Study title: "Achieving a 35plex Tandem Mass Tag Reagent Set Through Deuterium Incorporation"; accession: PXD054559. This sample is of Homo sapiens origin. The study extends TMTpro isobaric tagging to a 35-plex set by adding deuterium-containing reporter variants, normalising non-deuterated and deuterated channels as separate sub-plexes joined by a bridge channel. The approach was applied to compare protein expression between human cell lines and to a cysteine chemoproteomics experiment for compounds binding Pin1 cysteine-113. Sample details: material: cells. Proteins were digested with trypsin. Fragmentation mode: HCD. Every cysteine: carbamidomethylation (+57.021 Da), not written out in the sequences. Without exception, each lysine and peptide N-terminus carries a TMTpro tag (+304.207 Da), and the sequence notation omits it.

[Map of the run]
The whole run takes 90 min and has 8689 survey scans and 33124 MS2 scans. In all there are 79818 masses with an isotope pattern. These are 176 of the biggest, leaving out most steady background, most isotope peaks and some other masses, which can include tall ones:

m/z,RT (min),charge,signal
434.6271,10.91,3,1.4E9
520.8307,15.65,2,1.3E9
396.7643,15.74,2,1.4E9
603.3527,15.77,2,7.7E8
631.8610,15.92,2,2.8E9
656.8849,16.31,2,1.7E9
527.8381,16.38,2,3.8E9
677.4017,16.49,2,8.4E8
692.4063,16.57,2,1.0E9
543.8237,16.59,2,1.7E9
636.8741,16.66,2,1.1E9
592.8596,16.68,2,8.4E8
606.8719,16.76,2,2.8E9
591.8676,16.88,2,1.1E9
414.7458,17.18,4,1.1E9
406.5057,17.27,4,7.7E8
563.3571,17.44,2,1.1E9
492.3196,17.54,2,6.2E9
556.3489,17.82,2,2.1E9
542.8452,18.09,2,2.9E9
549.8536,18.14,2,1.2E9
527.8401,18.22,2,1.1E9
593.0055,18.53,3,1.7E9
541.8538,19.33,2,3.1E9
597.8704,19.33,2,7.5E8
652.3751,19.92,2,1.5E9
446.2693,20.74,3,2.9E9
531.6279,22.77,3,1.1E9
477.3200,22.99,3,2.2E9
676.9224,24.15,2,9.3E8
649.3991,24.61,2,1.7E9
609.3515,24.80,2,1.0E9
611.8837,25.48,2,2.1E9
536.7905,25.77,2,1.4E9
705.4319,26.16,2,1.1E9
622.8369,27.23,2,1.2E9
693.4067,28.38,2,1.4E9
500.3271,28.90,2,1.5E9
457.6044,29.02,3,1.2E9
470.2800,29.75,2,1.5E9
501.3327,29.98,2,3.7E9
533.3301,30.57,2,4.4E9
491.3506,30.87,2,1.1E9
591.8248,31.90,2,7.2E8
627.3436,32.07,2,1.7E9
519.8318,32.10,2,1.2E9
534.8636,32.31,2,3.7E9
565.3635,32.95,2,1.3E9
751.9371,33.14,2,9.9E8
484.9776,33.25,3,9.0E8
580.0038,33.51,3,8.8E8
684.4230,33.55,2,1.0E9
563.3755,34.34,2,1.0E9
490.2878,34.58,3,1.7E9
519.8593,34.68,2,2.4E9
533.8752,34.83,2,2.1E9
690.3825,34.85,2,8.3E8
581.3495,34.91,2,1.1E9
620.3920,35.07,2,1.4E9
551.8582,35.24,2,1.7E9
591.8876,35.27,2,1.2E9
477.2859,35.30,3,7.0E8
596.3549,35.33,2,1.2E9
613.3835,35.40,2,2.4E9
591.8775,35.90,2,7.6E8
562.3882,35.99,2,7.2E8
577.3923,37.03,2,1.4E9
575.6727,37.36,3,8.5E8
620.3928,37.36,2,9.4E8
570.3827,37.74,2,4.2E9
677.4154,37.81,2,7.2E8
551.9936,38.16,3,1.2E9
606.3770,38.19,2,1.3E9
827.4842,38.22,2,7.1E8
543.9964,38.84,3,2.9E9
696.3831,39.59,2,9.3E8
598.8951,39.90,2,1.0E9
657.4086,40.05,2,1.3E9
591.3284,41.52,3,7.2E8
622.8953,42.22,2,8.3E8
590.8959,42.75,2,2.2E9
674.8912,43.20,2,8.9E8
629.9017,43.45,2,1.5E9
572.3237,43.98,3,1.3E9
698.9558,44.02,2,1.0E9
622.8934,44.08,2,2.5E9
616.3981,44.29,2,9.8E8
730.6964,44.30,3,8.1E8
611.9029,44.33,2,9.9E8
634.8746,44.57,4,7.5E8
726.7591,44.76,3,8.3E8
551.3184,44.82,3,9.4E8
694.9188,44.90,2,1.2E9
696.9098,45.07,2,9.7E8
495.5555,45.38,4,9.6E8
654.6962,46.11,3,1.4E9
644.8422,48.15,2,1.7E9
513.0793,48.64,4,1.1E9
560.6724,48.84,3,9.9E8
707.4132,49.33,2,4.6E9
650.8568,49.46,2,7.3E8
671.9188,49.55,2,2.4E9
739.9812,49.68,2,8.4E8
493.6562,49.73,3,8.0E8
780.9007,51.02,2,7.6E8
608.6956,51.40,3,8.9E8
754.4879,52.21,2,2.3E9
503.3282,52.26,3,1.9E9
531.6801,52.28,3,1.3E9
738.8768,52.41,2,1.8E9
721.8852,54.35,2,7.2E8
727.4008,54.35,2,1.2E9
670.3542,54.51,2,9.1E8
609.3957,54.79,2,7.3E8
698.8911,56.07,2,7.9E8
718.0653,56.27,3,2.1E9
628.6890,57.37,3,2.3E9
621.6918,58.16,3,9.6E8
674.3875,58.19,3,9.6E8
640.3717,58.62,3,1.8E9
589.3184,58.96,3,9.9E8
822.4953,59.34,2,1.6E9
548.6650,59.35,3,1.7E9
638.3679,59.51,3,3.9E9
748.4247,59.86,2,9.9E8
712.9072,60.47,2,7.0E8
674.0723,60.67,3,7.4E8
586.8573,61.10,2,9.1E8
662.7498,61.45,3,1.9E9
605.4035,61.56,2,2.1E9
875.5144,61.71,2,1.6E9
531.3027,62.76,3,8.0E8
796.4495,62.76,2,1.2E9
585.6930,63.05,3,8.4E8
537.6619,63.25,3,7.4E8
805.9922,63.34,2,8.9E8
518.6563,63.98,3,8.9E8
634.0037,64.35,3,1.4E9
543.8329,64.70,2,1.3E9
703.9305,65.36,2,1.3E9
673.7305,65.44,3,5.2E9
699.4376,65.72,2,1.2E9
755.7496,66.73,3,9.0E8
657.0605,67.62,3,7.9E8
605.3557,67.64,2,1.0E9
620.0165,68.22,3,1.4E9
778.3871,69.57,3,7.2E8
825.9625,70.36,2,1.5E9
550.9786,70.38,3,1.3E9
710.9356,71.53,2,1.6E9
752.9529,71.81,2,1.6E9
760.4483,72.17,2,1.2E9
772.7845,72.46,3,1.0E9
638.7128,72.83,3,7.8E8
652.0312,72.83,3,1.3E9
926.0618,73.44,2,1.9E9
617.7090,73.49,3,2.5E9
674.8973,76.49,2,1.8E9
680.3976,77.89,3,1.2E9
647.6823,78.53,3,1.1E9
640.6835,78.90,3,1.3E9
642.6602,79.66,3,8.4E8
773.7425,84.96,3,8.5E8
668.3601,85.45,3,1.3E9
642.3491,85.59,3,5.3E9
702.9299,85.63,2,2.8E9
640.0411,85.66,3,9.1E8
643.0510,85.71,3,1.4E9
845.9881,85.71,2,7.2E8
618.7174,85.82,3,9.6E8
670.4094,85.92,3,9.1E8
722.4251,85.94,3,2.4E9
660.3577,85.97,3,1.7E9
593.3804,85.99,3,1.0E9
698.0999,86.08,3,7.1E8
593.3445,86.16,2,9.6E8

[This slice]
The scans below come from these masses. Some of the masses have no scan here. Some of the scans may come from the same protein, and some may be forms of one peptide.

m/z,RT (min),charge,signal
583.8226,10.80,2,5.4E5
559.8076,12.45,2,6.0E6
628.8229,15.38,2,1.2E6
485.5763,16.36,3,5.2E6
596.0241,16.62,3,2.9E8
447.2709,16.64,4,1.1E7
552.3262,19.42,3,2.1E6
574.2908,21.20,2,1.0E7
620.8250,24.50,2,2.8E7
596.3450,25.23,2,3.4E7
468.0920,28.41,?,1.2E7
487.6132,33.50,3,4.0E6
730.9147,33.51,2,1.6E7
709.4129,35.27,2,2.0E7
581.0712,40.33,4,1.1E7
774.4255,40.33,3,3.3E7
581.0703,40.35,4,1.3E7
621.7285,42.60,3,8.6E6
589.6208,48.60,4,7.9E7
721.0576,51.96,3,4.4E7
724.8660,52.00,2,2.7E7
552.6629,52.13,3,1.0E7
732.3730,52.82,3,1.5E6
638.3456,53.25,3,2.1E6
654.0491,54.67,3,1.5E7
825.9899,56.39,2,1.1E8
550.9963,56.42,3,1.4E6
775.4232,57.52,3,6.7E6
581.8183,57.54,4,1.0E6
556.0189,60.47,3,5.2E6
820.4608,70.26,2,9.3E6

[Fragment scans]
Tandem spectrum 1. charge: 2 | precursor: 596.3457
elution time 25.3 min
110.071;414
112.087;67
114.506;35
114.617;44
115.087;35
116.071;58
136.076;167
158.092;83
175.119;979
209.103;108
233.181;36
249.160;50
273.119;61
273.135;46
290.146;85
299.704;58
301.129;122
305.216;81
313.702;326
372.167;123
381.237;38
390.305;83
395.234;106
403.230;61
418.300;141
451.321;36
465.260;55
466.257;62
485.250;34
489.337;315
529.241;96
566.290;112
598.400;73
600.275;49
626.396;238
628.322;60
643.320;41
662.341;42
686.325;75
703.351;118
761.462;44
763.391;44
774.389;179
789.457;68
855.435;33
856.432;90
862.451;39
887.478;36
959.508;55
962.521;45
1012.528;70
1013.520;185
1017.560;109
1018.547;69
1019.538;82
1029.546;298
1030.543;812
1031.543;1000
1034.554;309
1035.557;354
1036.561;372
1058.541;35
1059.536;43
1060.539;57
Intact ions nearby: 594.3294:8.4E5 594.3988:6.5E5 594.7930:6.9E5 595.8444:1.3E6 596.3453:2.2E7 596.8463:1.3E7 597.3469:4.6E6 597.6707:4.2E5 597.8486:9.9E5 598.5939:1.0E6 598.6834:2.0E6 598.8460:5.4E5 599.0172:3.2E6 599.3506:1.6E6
Marked peaks: imm H at 110.071; imm R-NH3 at 112.087; imm Y at 136.076; y1-NH3 at 158.092; y1 at 175.119; y2-NH3 at 273.119; y2 at 290.146; tag ion at 305.216; AHY internal at 372.167; a1 at 390.305; b4 2+ at 395.234; y3 at 403.230; b1 at 418.300; AHYI internal at 485.250; b2 at 489.337; HYID internal at 529.241; y4 at 566.290; a3 at 598.400; b3 at 626.396; y5-NH3 at 686.325; y5 at 703.351; a4 at 761.462; y6 at 774.389; b4 at 789.457; b6 at 1017.560
Matches:
1. LAHYIDR - fairly high, 95%

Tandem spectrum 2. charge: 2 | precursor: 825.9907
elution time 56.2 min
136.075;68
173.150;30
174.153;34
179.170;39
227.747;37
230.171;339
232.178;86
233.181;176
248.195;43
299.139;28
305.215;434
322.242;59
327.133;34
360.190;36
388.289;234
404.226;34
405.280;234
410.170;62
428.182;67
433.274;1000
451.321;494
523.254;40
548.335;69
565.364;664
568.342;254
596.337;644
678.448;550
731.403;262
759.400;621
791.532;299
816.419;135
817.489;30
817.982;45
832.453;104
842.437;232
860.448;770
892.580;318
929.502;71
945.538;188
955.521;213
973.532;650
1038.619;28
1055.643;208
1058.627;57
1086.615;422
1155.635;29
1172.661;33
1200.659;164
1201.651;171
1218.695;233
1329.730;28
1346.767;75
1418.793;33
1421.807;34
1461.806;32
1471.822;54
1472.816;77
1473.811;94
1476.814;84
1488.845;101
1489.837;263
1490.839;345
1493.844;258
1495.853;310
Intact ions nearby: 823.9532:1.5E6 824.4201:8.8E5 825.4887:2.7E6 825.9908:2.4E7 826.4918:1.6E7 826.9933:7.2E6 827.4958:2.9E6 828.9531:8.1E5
Marked peaks: imm Y at 136.075; YY-CO internal at 299.139; tag ion at 305.215; YY internal at 327.133; a1 at 405.280; YYT-H2O internal at 410.170; YYT internal at 428.182; b1 at 433.274; y1 at 451.321; y2-NH3 at 548.335; y2 at 565.364; a2 at 568.342; b2 at 596.337; y3 at 678.448; a3 at 731.403; b3 at 759.400; y4 at 791.532; a4 at 832.453; b4-H2O at 842.437; b4 at 860.448; y5 at 892.580; a5 at 945.538; b5-H2O at 955.521; b5 at 973.532; y6-NH3 at 1038.619; y6 at 1055.643; a6 at 1058.627; b6 at 1086.615; a7 at 1172.661; b7 at 1200.659; y7 at 1218.695
Matches:
1. QYYTLLNK - high, 99%

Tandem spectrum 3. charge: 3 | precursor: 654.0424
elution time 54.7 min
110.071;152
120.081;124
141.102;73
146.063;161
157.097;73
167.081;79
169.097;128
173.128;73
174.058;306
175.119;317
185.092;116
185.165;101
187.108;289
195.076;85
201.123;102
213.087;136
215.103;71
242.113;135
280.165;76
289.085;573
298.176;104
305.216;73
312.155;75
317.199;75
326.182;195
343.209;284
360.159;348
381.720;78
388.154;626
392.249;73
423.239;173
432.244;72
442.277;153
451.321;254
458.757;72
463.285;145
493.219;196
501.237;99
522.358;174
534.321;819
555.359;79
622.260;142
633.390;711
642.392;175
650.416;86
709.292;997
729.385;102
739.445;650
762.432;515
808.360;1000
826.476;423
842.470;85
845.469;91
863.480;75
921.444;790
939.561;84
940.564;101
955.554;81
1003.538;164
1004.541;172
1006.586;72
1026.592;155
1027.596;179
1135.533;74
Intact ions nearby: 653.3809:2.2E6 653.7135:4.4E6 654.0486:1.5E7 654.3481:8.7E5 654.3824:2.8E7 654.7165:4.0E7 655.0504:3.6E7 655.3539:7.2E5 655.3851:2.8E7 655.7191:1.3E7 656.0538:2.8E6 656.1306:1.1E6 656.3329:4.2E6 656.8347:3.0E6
Marked peaks: y1 at 175.119; LSP-H2O internal at 280.165; LSP internal at 298.176; tag ion at 305.216; y3-NH3 at 326.182; y3 at 343.209; b1 at 392.249; y4 at 442.277; b2 at 463.285; b3 at 534.321; y5 at 555.359; b4 at 633.390; y6 at 642.392; y7 at 739.445; b5 at 762.432; y8 at 826.476; b6-H2O at 845.469; b6 at 863.480; y9 at 939.561; b8-H2O at 1003.538; b8-H2O 13C at 1004.541; y10 at 1026.592; y10 13C at 1027.596
Matches:
1. SAAVETASLSPSLVPAR - high, 99%

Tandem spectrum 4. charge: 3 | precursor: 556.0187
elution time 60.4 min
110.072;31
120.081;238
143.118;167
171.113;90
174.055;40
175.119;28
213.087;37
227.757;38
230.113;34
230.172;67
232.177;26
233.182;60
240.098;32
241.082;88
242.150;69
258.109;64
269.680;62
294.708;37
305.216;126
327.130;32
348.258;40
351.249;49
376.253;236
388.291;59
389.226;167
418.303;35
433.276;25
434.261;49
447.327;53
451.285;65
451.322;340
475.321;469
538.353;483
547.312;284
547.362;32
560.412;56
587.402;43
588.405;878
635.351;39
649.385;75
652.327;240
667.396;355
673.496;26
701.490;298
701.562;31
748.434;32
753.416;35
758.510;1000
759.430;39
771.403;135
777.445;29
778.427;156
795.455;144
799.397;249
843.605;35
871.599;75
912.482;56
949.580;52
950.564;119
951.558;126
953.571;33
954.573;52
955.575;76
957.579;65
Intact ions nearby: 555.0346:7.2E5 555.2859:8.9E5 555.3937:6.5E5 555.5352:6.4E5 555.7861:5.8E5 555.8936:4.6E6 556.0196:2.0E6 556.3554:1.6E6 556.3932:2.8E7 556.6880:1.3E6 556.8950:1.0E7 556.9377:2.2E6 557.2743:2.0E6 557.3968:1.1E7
Marked peaks: LG-CO internal at 143.118; LG internal at 171.113; QE-CO internal at 230.113; QE-H2O internal at 240.098; IQ internal at 242.150; QE internal at 258.109; y2 2+ at 269.680; tag ion at 305.216; a1 at 348.258; b1 at 376.253; y4-H2O 2+ at 389.226; a2 at 447.327; y1 at 451.322; b2 at 475.321; y2 at 538.353; a3 at 560.412; b3 at 588.405; y3-H2O at 649.385; y3 at 667.396; a4 at 673.496; b4 at 701.490; b5 at 758.510; y4-H2O at 777.445; y4-NH3 at 778.427; y4 at 795.455; a6 at 843.605; b6 at 871.599
Matches:
1. AVLLGIQESK - high, 99%

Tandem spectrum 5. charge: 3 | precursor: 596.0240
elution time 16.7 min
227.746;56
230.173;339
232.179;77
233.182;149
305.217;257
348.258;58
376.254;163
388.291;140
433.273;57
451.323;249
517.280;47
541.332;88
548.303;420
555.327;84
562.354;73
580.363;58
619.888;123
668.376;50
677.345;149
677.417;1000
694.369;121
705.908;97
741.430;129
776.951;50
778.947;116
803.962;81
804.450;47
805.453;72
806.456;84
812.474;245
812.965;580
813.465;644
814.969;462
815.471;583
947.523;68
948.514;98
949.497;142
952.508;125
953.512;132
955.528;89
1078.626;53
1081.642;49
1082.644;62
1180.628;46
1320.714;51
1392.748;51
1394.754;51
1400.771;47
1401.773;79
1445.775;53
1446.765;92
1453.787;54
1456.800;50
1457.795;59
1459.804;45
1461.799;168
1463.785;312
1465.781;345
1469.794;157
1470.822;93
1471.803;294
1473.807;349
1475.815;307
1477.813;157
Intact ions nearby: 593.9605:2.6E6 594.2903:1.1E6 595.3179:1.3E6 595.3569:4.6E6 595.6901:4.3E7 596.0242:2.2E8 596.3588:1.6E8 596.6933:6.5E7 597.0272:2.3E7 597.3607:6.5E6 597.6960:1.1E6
Marked peaks: tag ion at 305.217; a1 at 348.258; b1 at 376.254; b2 at 433.273; y1 at 451.323; b3 at 548.303; b5 2+ at 555.327; y2-H2O at 562.354; y2 at 580.363; y5 2+ at 619.888; b7 2+ at 668.376; b4 at 677.345; y3 at 677.417; y7 2+ at 705.908
Matches:
1. AGDEKPEK - high, 99%

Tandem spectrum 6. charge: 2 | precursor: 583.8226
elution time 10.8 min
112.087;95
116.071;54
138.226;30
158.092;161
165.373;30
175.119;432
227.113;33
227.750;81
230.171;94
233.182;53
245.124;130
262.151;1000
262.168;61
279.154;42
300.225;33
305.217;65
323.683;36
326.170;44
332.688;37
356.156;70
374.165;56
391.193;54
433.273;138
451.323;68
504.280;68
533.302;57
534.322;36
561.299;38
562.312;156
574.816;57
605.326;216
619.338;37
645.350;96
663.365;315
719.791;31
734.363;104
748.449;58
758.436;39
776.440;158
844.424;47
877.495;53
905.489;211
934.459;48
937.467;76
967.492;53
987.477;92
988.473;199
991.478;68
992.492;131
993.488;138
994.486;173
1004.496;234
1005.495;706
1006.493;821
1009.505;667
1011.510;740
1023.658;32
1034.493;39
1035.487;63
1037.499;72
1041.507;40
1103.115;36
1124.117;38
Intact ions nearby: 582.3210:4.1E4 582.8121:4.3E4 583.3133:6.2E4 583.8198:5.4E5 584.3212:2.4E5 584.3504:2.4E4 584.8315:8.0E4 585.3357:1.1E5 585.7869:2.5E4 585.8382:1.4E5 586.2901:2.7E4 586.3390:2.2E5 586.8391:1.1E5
Marked peaks: imm R-NH3 at 112.087; y1-NH3 at 158.092; y1 at 175.119; y2-NH3 at 245.124; y2 at 262.151; y3-NH3 at 374.165; y3 at 391.193; b1 at 433.273; y4 at 504.280; a2 at 534.322; b2 at 562.312; precursor-H2O 2+ at 574.816; y5 at 605.326; b3-H2O at 645.350; b3 at 663.365; y6 at 734.363; a4 at 748.449; b4-H2O at 758.436; b4 at 776.440; a5 at 877.495; b5 at 905.489
Matches:
1. QETIESR - high, 99%

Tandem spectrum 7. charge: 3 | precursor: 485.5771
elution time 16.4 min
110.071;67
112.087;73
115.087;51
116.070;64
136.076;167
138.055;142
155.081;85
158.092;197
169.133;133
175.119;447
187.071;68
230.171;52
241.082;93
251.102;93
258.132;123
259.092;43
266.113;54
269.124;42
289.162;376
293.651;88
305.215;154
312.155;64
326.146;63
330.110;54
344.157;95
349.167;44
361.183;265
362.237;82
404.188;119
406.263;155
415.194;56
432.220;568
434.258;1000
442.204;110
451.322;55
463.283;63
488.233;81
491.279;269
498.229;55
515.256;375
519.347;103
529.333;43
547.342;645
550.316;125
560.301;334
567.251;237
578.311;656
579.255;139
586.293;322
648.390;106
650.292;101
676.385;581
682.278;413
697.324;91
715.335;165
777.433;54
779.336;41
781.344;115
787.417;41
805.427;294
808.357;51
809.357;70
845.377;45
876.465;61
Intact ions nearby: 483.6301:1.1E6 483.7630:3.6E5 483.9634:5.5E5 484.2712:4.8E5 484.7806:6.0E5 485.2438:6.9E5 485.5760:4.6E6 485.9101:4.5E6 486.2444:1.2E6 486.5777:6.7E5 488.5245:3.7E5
Marked peaks: imm R-NH3 at 112.087; y1-NH3 at 158.092; y1 at 175.119; GE internal at 187.071; EE-H2O internal at 241.082; EE internal at 259.092; tag ion at 305.215; y3-NH3 at 344.157; y3 at 361.183; a1 at 406.263; y4-NH3 at 415.194; y4 at 432.220; b1 at 434.258; y5-CH4SO at 515.256; a2 at 519.347; b2-H2O at 529.333; b2 at 547.342; y5 at 579.255; y6-CH4SO at 586.293; a3 at 648.390; y6 at 650.292; b3 at 676.385; y7-CH4SO at 715.335; a4 at 777.433; y7 at 779.336; b4-H2O at 787.417; b4 at 805.427; b5 at 876.465
Matches:
1. ELEEAM(ox)AGER - high, 99%

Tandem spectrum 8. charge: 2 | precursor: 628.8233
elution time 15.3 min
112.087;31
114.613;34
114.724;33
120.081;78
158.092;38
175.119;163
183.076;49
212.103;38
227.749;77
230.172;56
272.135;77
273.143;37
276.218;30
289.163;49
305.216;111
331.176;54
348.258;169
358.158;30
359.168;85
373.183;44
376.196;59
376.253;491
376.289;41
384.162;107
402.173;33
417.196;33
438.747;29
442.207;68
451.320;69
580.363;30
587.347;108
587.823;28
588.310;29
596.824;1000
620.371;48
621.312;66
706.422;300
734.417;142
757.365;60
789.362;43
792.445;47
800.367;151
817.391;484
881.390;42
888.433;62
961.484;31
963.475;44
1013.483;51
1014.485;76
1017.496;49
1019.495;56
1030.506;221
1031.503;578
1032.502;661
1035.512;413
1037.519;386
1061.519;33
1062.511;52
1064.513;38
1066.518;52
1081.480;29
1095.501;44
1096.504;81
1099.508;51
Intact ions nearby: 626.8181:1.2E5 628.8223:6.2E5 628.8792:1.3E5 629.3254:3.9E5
Marked peaks: imm R-NH3 at 112.087; imm F at 120.081; y1-NH3 at 158.092; y1 at 175.119; PGG internal at 212.103; y2-NH3 at 272.135; y2 at 289.163; tag ion at 305.216; a1 at 348.258; y3-NH3 at 359.168; y3 at 376.196; b1 at 376.253; y7-NH3 2+ at 384.162; b4 at 587.347; precursor-CH4SO 2+ at 596.824; a5 at 706.422; b5 at 734.417; y8-CH4SO at 817.391; y8 at 881.390; b8-H2O at 1064.513
Matches:
1. APGGFM(ox)SNR - high, 99%

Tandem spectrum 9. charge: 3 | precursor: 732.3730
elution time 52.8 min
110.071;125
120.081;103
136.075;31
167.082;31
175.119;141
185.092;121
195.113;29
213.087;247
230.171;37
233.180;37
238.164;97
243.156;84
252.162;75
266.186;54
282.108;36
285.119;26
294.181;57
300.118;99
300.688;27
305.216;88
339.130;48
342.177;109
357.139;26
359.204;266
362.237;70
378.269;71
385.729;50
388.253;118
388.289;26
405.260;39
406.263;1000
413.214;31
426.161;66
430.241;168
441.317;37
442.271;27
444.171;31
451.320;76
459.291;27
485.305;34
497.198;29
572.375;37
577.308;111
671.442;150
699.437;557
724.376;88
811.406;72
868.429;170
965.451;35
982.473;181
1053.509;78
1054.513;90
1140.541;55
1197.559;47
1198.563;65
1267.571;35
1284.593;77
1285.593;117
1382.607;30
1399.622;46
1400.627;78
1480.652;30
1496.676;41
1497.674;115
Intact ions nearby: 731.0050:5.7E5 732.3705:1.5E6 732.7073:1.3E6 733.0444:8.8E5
Marked peaks: imm F at 120.081; PS-H2O internal at 167.082; y1 at 175.119; PS internal at 185.092; PP internal at 195.113; PD internal at 213.087; PDS-H2O internal at 282.108; PPV internal at 294.181; PDS internal at 300.118; tag ion at 305.216; y3-NH3 at 342.177; PDSG internal at 357.139; y3 at 359.204; a1 at 378.269; b1 at 406.263; y4-NH3 at 413.214; y4 at 430.241; PDSGS internal at 444.171; b2-H2O at 485.305; a3 at 572.375; y5 at 577.308; a4 at 671.442; b4 at 699.437; y6 at 724.376; y7 at 811.406; y8 at 868.429; y9-NH3 at 965.451; y9 at 982.473; y10 at 1053.509; y10 13C at 1054.513; y11 at 1140.541; y12 at 1197.559; y12 13C at 1198.563; y13-NH3 at 1267.571; y13 at 1284.593; y13 13C at 1285.593; y14-NH3 at 1382.607; y14 at 1399.622; y14 13C at 1400.627; y15 at 1496.676
Matches:
1. TPPVPDSGSANGSFFAPSR - high, 99%

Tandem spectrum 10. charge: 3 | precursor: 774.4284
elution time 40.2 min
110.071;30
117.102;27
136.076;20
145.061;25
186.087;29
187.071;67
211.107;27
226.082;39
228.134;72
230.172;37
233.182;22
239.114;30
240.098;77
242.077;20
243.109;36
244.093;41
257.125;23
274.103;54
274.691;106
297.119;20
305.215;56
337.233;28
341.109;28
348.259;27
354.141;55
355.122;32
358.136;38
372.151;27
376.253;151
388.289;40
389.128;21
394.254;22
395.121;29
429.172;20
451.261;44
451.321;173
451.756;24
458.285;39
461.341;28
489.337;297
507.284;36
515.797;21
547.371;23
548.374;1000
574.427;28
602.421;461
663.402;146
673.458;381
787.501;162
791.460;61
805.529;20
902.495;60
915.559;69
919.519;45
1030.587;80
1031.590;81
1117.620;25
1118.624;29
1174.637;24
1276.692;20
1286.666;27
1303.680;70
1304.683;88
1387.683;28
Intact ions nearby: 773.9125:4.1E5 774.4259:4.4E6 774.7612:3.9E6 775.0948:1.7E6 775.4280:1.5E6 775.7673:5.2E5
Marked peaks: SG internal at 145.061; AN internal at 186.087; GE internal at 187.071; VQ internal at 228.134; NQ internal at 243.109; QD internal at 244.093; QQ internal at 257.125; SGE internal at 274.103; y2 2+ at 274.691; tag ion at 305.215; a1 at 348.259; NQD internal at 358.136; QQD internal at 372.151; b1 at 376.253; DSGE internal at 389.128; ANQD internal at 429.172; y5-H2O 2+ at 451.261; y1 at 451.321; a2 at 461.341; b2 at 489.337; y2 at 548.374; a3 at 574.427; b3 at 602.421; y3 at 663.402; b4 at 673.458; b5 at 787.501; y4 at 791.460; y5-NH3 at 902.495; b6 at 915.559; y5 at 919.519; b7 at 1030.587; b7 13C at 1031.590; b8 at 1117.620; b8 13C at 1118.624; b9 at 1174.637; b10-NH3 at 1286.666; b10 at 1303.680; b10 13C at 1304.683
Matches:
1. ALLANQDSGEVQQDPK - high, 99%

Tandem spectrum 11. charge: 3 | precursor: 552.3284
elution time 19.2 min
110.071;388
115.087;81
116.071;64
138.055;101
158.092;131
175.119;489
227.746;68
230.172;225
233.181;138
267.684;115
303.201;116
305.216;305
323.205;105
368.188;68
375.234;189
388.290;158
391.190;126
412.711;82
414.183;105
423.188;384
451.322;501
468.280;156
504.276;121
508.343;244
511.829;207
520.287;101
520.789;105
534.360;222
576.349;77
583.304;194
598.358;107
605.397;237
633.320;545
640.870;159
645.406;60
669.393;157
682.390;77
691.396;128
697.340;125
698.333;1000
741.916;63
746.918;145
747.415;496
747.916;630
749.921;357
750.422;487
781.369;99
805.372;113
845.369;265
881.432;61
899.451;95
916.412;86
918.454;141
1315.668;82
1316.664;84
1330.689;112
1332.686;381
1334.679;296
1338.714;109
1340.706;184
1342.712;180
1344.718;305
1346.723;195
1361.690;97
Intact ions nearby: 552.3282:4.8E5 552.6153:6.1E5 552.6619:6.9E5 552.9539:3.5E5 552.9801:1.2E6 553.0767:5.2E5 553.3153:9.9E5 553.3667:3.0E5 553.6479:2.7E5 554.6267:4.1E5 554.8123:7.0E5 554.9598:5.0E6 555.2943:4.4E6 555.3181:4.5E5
Marked peaks: -
Matches: none found

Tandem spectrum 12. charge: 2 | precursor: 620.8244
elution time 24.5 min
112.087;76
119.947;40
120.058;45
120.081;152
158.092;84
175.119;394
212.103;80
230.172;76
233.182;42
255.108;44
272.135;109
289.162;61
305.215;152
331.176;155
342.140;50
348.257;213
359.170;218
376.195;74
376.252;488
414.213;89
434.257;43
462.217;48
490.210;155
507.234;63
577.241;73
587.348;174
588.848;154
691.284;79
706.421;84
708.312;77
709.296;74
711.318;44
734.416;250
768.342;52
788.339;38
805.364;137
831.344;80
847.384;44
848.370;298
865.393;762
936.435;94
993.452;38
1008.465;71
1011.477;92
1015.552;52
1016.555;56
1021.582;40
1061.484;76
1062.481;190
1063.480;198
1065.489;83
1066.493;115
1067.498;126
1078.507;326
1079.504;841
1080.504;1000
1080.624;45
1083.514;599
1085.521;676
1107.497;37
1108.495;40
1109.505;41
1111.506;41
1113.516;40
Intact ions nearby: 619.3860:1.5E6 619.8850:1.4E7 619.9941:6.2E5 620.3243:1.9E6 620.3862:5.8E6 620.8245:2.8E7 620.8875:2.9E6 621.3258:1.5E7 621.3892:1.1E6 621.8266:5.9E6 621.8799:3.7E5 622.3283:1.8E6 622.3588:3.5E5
Compared with scan 8, this peptide measures about 16.00 Da lighter. The peaks in common include scan 8's b1, b4, b5, y1, y2 and y3. Shifted by that mass: that scan's y8 to 865.393.
Marked peaks: imm R-NH3 at 112.087; imm F at 120.081; y1-NH3 at 158.092; y1 at 175.119; PGG internal at 212.103; y2-NH3 at 272.135; y2 at 289.162; tag ion at 305.215; a1 at 348.257; y3-NH3 at 359.170; y3 at 376.195; b1 at 376.252; y4-NH3 at 490.210; y4 at 507.234; PGGFMS internal at 577.241; b4 at 587.348; a5 at 706.421; y6 at 711.318; b5 at 734.416; y7 at 768.342; y8-H2O at 847.384; y8-NH3 at 848.370; y8 at 865.393
Matches:
1. APGGFMSNR - high, 99%

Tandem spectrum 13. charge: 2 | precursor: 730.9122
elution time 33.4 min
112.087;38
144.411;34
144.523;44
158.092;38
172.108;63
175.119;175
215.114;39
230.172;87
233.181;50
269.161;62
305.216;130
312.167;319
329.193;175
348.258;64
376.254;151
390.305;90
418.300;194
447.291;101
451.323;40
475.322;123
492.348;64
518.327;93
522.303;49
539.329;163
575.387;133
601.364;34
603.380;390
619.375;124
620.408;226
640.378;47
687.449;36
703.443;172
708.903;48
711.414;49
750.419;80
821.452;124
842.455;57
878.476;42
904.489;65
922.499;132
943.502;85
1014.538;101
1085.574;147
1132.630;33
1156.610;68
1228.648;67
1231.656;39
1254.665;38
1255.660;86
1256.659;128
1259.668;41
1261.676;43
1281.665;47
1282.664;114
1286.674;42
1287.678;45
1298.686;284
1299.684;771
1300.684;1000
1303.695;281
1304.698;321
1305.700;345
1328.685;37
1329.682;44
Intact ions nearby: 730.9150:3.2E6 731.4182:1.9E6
Marked peaks: imm R-NH3 at 112.087; y1-NH3 at 158.092; y1 at 175.119; y2-NH3 at 215.114; tag ion at 305.216; y3-NH3 at 312.167; y3 at 329.193; a1 at 348.258; b1 at 376.254; b2 at 447.291; b3 at 518.327; y5-NH3 at 522.303; y5 at 539.329; b4-H2O at 601.364; b4 at 619.375; y6 at 640.378; y7 at 711.414; b5 at 750.419; b6 at 821.452; y8 at 842.455; b7-H2O at 904.489; b7 at 922.499; y9 at 943.502; y10 at 1014.538; y11 at 1085.574; b9 at 1132.630
Matches:
1. AAATMATPLPGR - high, 99%

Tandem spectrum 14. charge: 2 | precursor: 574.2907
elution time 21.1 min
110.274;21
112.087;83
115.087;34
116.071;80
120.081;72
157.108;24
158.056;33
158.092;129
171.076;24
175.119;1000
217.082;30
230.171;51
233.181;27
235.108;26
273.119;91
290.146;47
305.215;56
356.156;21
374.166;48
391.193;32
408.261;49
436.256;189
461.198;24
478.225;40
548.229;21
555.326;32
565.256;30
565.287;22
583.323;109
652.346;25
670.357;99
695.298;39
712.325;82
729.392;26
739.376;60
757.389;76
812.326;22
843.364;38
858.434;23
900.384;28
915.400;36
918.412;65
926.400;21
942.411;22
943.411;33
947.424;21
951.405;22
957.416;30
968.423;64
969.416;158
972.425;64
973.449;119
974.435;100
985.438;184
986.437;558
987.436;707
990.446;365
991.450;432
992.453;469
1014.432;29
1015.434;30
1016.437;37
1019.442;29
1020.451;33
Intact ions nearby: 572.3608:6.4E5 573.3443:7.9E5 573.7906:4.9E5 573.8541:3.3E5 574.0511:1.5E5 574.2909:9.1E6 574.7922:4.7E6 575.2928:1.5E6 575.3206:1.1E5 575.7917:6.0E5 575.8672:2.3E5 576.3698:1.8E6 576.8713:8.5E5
Marked peaks: imm R-NH3 at 112.087; imm F at 120.081; y1-H2O at 157.108; y1-NH3 at 158.092; y1 at 175.119; y2-NH3 at 273.119; y2 at 290.146; tag ion at 305.215; y3-NH3 at 374.166; y3 at 391.193; a1 at 408.261; b1 at 436.256; y4-NH3 at 461.198; y4 at 478.225; y5-NH3 at 548.229; a2 at 555.326; y5 at 565.256; precursor-H2O 2+ at 565.287; b2 at 583.323; b3-H2O at 652.346; b3 at 670.357; y6-NH3 at 695.298; y6 at 712.325; a4 at 729.392; b4-H2O at 739.376; b4 at 757.389; b5 at 858.434
Matches:
1. MFSSTDR - high, 99%

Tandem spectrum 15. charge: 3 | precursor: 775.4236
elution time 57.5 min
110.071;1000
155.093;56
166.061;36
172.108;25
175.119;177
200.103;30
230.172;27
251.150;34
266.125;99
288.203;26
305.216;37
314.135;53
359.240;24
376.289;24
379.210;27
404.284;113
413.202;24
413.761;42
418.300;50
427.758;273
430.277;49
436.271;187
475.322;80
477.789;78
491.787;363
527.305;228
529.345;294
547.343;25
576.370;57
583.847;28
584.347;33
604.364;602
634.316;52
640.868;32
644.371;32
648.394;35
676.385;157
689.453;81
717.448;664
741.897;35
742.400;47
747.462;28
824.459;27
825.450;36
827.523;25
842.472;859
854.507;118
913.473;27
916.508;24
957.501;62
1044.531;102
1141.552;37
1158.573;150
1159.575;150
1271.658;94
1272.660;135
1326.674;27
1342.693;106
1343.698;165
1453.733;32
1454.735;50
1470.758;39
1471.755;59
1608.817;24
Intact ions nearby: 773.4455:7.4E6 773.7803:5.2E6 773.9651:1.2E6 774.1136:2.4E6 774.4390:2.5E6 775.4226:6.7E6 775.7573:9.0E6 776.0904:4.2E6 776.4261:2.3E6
Marked peaks: imm H at 110.071; QA-CO internal at 172.108; y1 at 175.119; QA internal at 200.103; IH internal at 251.150; HQ internal at 266.125; y2 at 288.203; tag ion at 305.216; DPT internal at 314.135; y3 at 359.240; a1 at 376.289; IHQ internal at 379.210; b1 at 404.284; PTDV internal at 413.202; b5 2+ at 427.758; y4 at 430.277; b2 at 475.322; b6 2+ at 491.787; b7 2+ at 527.305; y5 at 529.345; a3 at 576.370; b8 2+ at 583.847; b8 2+ 13C at 584.347; b3 at 604.364; b9 2+ at 640.868; y6 at 644.371; a4 at 689.453; b4 at 717.448; b11 2+ at 741.897; b11 2+ 13C at 742.400; y8-H2O at 824.459; y8-NH3 at 825.450; y8 at 842.472; b5 at 854.507; y9 at 957.501; y10 at 1044.531; y11-NH3 at 1141.552; y11 at 1158.573; y11 13C at 1159.575; y12 at 1271.658; y12 13C at 1272.660; y13 at 1342.693; y13 13C at 1343.698; y14-NH3 at 1453.733; y14-NH3 13C at 1454.735; y14 at 1470.758; y14 13C at 1471.755
Matches:
1. VAEIHQALNSDPTDVAALR - high, 99%

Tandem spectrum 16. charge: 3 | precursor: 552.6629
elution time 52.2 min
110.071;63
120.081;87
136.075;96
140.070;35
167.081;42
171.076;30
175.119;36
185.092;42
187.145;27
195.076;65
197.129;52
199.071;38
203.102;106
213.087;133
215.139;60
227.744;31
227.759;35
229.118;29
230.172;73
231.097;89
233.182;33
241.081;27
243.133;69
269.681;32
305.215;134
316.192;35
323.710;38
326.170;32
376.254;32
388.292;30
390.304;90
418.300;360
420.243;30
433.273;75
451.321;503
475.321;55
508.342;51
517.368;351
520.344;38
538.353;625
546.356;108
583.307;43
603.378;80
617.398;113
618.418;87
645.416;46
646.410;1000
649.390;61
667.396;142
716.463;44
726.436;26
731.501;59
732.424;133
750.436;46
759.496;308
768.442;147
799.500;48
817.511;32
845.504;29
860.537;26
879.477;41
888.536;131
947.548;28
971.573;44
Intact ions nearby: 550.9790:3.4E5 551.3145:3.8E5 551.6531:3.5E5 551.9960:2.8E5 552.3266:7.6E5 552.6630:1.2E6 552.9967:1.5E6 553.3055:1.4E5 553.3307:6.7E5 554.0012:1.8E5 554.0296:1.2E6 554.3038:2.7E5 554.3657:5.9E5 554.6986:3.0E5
Marked peaks: ET-CO internal at 203.102; ET-H2O internal at 213.087; Q(deam)L-CO internal at 215.139; VQ(deam) internal at 229.118; ET internal at 231.097; Q(deam)L internal at 243.133; y2 2+ at 269.681; tag ion at 305.215; a1 at 390.304; b1 at 418.300; y1 at 451.321; b2 at 517.368; y2-H2O at 520.344; y2 at 538.353; a3 at 618.418; b3 at 646.410; y3-H2O at 649.390; y3 at 667.396; a4 at 731.501; y4-H2O at 750.436; b4 at 759.496; y4 at 768.442; a5 at 860.537; y5-H2O at 879.477; b5 at 888.536; b6-H2O at 971.573
Matches:
1. IVQ(deam)LETESK - high, 99%

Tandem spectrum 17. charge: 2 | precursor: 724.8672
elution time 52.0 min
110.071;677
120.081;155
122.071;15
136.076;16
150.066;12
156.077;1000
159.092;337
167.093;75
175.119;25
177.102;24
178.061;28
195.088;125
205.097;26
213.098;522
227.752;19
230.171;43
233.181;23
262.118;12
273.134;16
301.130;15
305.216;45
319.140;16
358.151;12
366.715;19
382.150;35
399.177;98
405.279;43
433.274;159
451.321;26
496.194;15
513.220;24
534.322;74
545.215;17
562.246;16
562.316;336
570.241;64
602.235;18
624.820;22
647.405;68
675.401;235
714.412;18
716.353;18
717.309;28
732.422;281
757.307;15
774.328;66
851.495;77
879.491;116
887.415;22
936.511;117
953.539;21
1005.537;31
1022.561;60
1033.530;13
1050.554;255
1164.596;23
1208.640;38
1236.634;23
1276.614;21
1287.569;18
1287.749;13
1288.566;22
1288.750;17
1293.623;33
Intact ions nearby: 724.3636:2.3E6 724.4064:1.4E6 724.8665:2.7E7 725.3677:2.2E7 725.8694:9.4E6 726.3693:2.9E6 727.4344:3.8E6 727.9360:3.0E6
Marked peaks: imm H at 110.071; imm F at 120.081; y1 at 156.077; imm W at 159.092; GF-CO internal at 177.102; y2-H2O at 195.088; GF internal at 205.097; y2 at 213.098; GFG internal at 262.118; NW-CO internal at 273.134; NW internal at 301.130; tag ion at 305.216; FGN internal at 319.140; GNW internal at 358.151; y3 at 399.177; a1 at 405.279; b1 at 433.274; y4-NH3 at 496.194; y4 at 513.220; a2 at 534.322; b2 at 562.316; y5 at 570.241; a3 at 647.405; b3 at 675.401; b4-H2O at 714.412; precursor-NH3 2+ at 716.353; y6 at 717.309; b4 at 732.422; y7-NH3 at 757.307; y7 at 774.328; a5 at 851.495; b5 at 879.491; y8 at 887.415; b6 at 936.511; a7 at 1022.561; b7-NH3 at 1033.530; b7 at 1050.554; a8 at 1208.640; b8 at 1236.634
Matches:
1. QEIGFGNWGH - high, 99%

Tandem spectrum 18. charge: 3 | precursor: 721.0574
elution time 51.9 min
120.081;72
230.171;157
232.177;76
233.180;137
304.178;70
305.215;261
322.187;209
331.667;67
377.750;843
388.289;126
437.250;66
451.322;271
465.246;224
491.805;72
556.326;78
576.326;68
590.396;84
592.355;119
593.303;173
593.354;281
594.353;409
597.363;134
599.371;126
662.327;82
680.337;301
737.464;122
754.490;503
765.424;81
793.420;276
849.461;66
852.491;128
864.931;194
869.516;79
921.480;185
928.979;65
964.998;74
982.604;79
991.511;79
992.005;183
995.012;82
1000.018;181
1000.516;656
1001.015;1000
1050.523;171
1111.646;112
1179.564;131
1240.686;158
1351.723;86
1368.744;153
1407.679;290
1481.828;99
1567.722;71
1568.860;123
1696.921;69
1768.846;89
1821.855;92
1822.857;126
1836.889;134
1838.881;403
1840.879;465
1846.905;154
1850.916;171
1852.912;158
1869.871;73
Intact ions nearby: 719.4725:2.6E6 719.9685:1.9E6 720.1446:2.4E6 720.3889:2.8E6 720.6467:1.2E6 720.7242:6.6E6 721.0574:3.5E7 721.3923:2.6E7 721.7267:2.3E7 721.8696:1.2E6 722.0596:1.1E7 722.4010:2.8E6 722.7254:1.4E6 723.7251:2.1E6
Marked peaks: imm F at 120.081; FR internal at 304.178; tag ion at 305.215; y3 2+ at 377.750; a1 at 437.250; y1 at 451.322; b1 at 465.246; y5 2+ at 491.805; y6 2+ at 556.326; y2-NH3 at 590.396; b2 at 593.303; b3-H2O at 662.327; b3 at 680.337; y3-NH3 at 737.464; y3 at 754.490; a4 at 765.424; b4 at 793.420; y4-NH3 at 852.491; y4 at 869.516; b5 at 921.480; y5 at 982.604; b6 at 1050.523; y6 at 1111.646; b7 at 1179.564; y7 at 1240.686; y8-NH3 at 1351.723; y8 at 1368.744; b9 at 1407.679; y9 at 1481.828; y10 at 1568.860; y11 at 1696.921
Matches:
1. CQSLQEELDFRK - high, 99%

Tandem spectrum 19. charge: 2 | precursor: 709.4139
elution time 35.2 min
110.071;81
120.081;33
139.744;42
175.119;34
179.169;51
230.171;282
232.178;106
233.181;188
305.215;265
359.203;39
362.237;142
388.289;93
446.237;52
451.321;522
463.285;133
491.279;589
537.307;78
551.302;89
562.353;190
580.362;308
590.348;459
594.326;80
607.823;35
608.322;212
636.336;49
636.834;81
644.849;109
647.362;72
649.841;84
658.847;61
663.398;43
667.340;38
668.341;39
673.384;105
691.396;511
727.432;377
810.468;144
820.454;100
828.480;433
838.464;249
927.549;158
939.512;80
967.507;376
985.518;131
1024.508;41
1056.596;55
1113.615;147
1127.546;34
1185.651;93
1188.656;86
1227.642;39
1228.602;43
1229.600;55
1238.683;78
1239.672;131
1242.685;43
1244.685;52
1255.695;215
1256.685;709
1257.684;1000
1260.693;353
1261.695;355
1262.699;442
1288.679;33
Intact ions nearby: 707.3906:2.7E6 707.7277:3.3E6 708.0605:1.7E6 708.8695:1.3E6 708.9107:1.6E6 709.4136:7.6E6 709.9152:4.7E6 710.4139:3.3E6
Marked peaks: imm F at 120.081; tag ion at 305.215; b1 at 362.237; y1 at 451.321; a2 at 463.285; b2 at 491.279; a3 at 562.353; y2 at 580.362; b3 at 590.348; a4 at 663.398; b4-H2O at 673.384; b4 at 691.396; y3 at 727.432; y4-H2O at 810.468; b5-H2O at 820.454; y4 at 828.480; b5 at 838.464; y5 at 927.549; a6 at 939.512; b6 at 967.507; y6 at 1056.596
Matches:
1. GEVTFEK - high, 99%

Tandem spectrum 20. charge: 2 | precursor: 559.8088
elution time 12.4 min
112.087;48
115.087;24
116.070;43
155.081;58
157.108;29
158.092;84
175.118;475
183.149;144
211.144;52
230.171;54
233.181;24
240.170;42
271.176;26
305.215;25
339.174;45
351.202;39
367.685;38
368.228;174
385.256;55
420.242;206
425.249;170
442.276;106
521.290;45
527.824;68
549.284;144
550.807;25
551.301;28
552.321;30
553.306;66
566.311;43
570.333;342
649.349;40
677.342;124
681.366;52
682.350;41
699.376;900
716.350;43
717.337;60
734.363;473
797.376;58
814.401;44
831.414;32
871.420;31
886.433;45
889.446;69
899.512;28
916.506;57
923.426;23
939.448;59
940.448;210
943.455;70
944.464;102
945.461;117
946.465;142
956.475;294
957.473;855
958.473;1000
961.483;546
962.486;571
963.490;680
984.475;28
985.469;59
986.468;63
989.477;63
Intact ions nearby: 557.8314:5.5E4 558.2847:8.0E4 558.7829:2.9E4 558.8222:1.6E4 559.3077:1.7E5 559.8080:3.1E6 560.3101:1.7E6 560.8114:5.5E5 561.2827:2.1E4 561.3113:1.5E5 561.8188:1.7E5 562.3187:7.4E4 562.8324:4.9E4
Marked peaks: imm R-NH3 at 112.087; y1-H2O at 157.108; y1-NH3 at 158.092; y1 at 175.118; y2-NH3 at 271.176; tag ion at 305.215; y3-NH3 at 368.228; y3 at 385.256; b1 at 420.242; y4-NH3 at 425.249; y4 at 442.276; a2 at 521.290; b2 at 549.284; precursor-H2O 2+ at 550.807; y5-NH3 at 553.306; y5 at 570.333; a3 at 649.349; b3 at 677.342; y6-H2O at 681.366; y6-NH3 at 682.350; y6 at 699.376; b4-H2O at 716.350; b4-NH3 at 717.337; b4 at 734.363; b5 at 831.414
Matches:
1. DEQGPIR - high, 99%

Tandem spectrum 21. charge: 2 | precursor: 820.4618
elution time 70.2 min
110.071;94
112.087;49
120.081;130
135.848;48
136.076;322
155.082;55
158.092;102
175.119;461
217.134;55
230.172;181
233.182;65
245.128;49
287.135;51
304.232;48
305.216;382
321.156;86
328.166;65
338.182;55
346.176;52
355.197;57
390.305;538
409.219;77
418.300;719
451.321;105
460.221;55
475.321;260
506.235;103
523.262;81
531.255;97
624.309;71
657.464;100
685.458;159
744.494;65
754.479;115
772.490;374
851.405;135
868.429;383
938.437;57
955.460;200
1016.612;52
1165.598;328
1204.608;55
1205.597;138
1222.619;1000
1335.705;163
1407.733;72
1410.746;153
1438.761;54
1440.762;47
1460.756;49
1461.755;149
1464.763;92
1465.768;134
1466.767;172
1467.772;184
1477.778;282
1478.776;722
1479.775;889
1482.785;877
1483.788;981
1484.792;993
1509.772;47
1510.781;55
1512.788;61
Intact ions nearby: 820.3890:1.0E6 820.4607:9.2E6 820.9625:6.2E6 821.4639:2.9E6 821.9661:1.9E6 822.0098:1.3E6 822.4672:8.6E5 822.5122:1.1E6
Marked peaks: imm R-NH3 at 112.087; imm F at 120.081; imm Y at 136.076; GP internal at 155.082; y1-NH3 at 158.092; y1 at 175.119; PF-CO internal at 217.134; PF internal at 245.128; TNA internal at 287.135; tag ion at 305.216; y2-NH3 at 321.156; PFT-H2O internal at 328.166; y2 at 338.182; PFT internal at 346.176; GPLS internal at 355.197; a1 at 390.305; y3 at 409.219; b1 at 418.300; PFTN internal at 460.221; b2 at 475.321; y4-NH3 at 506.235; y4 at 523.262; PFTNA internal at 531.255; y5 at 624.309; a4 at 657.464; b4 at 685.458; a5 at 744.494; b5-H2O at 754.479; b5 at 772.490; y7-NH3 at 851.405; y7 at 868.429; y8-NH3 at 938.437; y8 at 955.460; b7 at 1016.612; y10 at 1165.598; y11-H2O at 1204.608; y11-NH3 at 1205.597; y11 at 1222.619
Matches:
1. IGPLSPFTNAYR - high, 99%

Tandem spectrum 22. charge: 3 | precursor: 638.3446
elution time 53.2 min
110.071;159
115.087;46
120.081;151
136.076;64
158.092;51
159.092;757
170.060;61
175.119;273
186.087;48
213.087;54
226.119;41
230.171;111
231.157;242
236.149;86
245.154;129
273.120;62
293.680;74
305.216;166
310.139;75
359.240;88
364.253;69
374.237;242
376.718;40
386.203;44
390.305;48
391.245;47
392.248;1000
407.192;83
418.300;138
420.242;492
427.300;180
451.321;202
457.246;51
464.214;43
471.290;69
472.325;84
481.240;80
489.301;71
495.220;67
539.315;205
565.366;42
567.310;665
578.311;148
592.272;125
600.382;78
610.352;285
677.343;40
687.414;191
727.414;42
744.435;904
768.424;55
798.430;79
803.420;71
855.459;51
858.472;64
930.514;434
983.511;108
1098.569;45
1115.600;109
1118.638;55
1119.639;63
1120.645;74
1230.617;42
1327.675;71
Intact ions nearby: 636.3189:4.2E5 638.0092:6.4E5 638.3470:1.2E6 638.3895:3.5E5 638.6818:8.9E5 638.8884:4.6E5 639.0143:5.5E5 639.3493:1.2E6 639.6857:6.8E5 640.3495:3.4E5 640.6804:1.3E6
Marked peaks: y1-NH3 at 158.092; imm W at 159.092; y1 at 175.119; GQ internal at 186.087; PD internal at 213.087; GSQ internal at 273.120; tag ion at 305.216; PPD internal at 310.139; y3 at 359.240; a1 at 364.253; GSQL internal at 386.203; b1 at 392.248; PPPD internal at 407.192; y8-NH3 2+ at 457.246; PPPDG internal at 464.214; b2-H2O at 471.290; y4 at 472.325; b2 at 489.301; PPDGQ internal at 495.220; PPPDGQ internal at 592.272; y5 at 600.382; y6 at 687.414; y7-NH3 at 727.414; y7 at 744.435; b5 at 798.430; b6 at 855.459; y8 at 930.514; b7 at 983.511; y10-NH3 at 1098.569; y10 at 1115.600; y11 at 1230.617; y12 at 1327.675
Matches:
1. SPPPDGQWGSQLLAR - high, 99%

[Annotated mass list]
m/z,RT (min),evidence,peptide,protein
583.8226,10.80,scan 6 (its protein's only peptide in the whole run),QETIESR,HSF2 (rests on one peptide)
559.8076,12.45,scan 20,DEQGPIR,SCYL1
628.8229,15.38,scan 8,APGGFM(ox)SNR,SCYL1
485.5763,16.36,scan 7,ELEEAM(ox)AGER,LMNB2
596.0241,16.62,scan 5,AGDEKPEK,PCNP
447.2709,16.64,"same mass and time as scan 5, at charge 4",AGDEKPEK,PCNP
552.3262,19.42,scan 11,no label,-
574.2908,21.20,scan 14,MFSSTDR,SCYL1
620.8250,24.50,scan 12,APGGFMSNR,SCYL1
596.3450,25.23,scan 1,LAHYIDR,LMNB2 (or a close relative)
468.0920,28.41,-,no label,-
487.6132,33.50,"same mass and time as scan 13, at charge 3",AAATMATPLPGR,LMNB2
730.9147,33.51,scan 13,AAATMATPLPGR,LMNB2
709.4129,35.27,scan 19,GEVTFEK,GRK2
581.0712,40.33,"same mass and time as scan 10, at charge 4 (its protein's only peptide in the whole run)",ALLANQDSGEVQQDPK,SARS2 (rests on one peptide)
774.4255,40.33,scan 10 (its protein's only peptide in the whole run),ALLANQDSGEVQQDPK,SARS2 (rests on one peptide)
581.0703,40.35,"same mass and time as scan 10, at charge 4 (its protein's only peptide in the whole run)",ALLANQDSGEVQQDPK,SARS2 (rests on one peptide)
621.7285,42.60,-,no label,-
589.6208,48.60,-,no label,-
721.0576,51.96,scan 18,CQSLQEELDFRK,LMNB2
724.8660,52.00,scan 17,QEIGFGNWGH,MID1IP1
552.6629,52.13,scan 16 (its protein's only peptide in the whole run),IVQ(deam)LETESK,FBXO5 (rests on one peptide)
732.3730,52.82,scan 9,TPPVPDSGSANGSFFAPSR,MID1IP1
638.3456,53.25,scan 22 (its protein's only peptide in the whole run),SPPPDGQWGSQLLAR,SNX21 (rests on one peptide)
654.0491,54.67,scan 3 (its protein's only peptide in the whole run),SAAVETASLSPSLVPAR,CLEC16A (rests on one peptide)
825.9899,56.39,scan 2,QYYTLLNK,G3BP2
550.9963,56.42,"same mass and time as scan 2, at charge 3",QYYTLLNK,G3BP2
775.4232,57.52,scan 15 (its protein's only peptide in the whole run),VAEIHQALNSDPTDVAALR,TBC1D20 (rests on one peptide)
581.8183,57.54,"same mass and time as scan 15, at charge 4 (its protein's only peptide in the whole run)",VAEIHQALNSDPTDVAALR,TBC1D20 (rests on one peptide)
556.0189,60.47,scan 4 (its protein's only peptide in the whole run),AVLLGIQESK,MRPS28 (rests on one peptide)
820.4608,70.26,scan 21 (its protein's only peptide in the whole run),IGPLSPFTNAYR,SUPT3H (rests on one peptide)

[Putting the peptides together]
- Scans 1, 7, 13 and 18: 4 peptides of Lamin-B2 (LMNB2, Q03252). These scans cover residues 17-28, 57-63, 212-223 and 337-346 of its 620 residues. 1 of the peptides could also come from a close relative.
- Scans 8, 12, 14 and 20: 3 peptides of N-terminal kinase-like protein (SCYL1, Q96KG9). These scans cover residues 263-271, 357-363 and 439-445 of its 808 residues.
- Scans 9 and 17: 2 peptides of Mid1-interacting protein 1 (MID1IP1, Q9NPA3). These scans cover residues 67-85 and 174-183 of its 183 residues.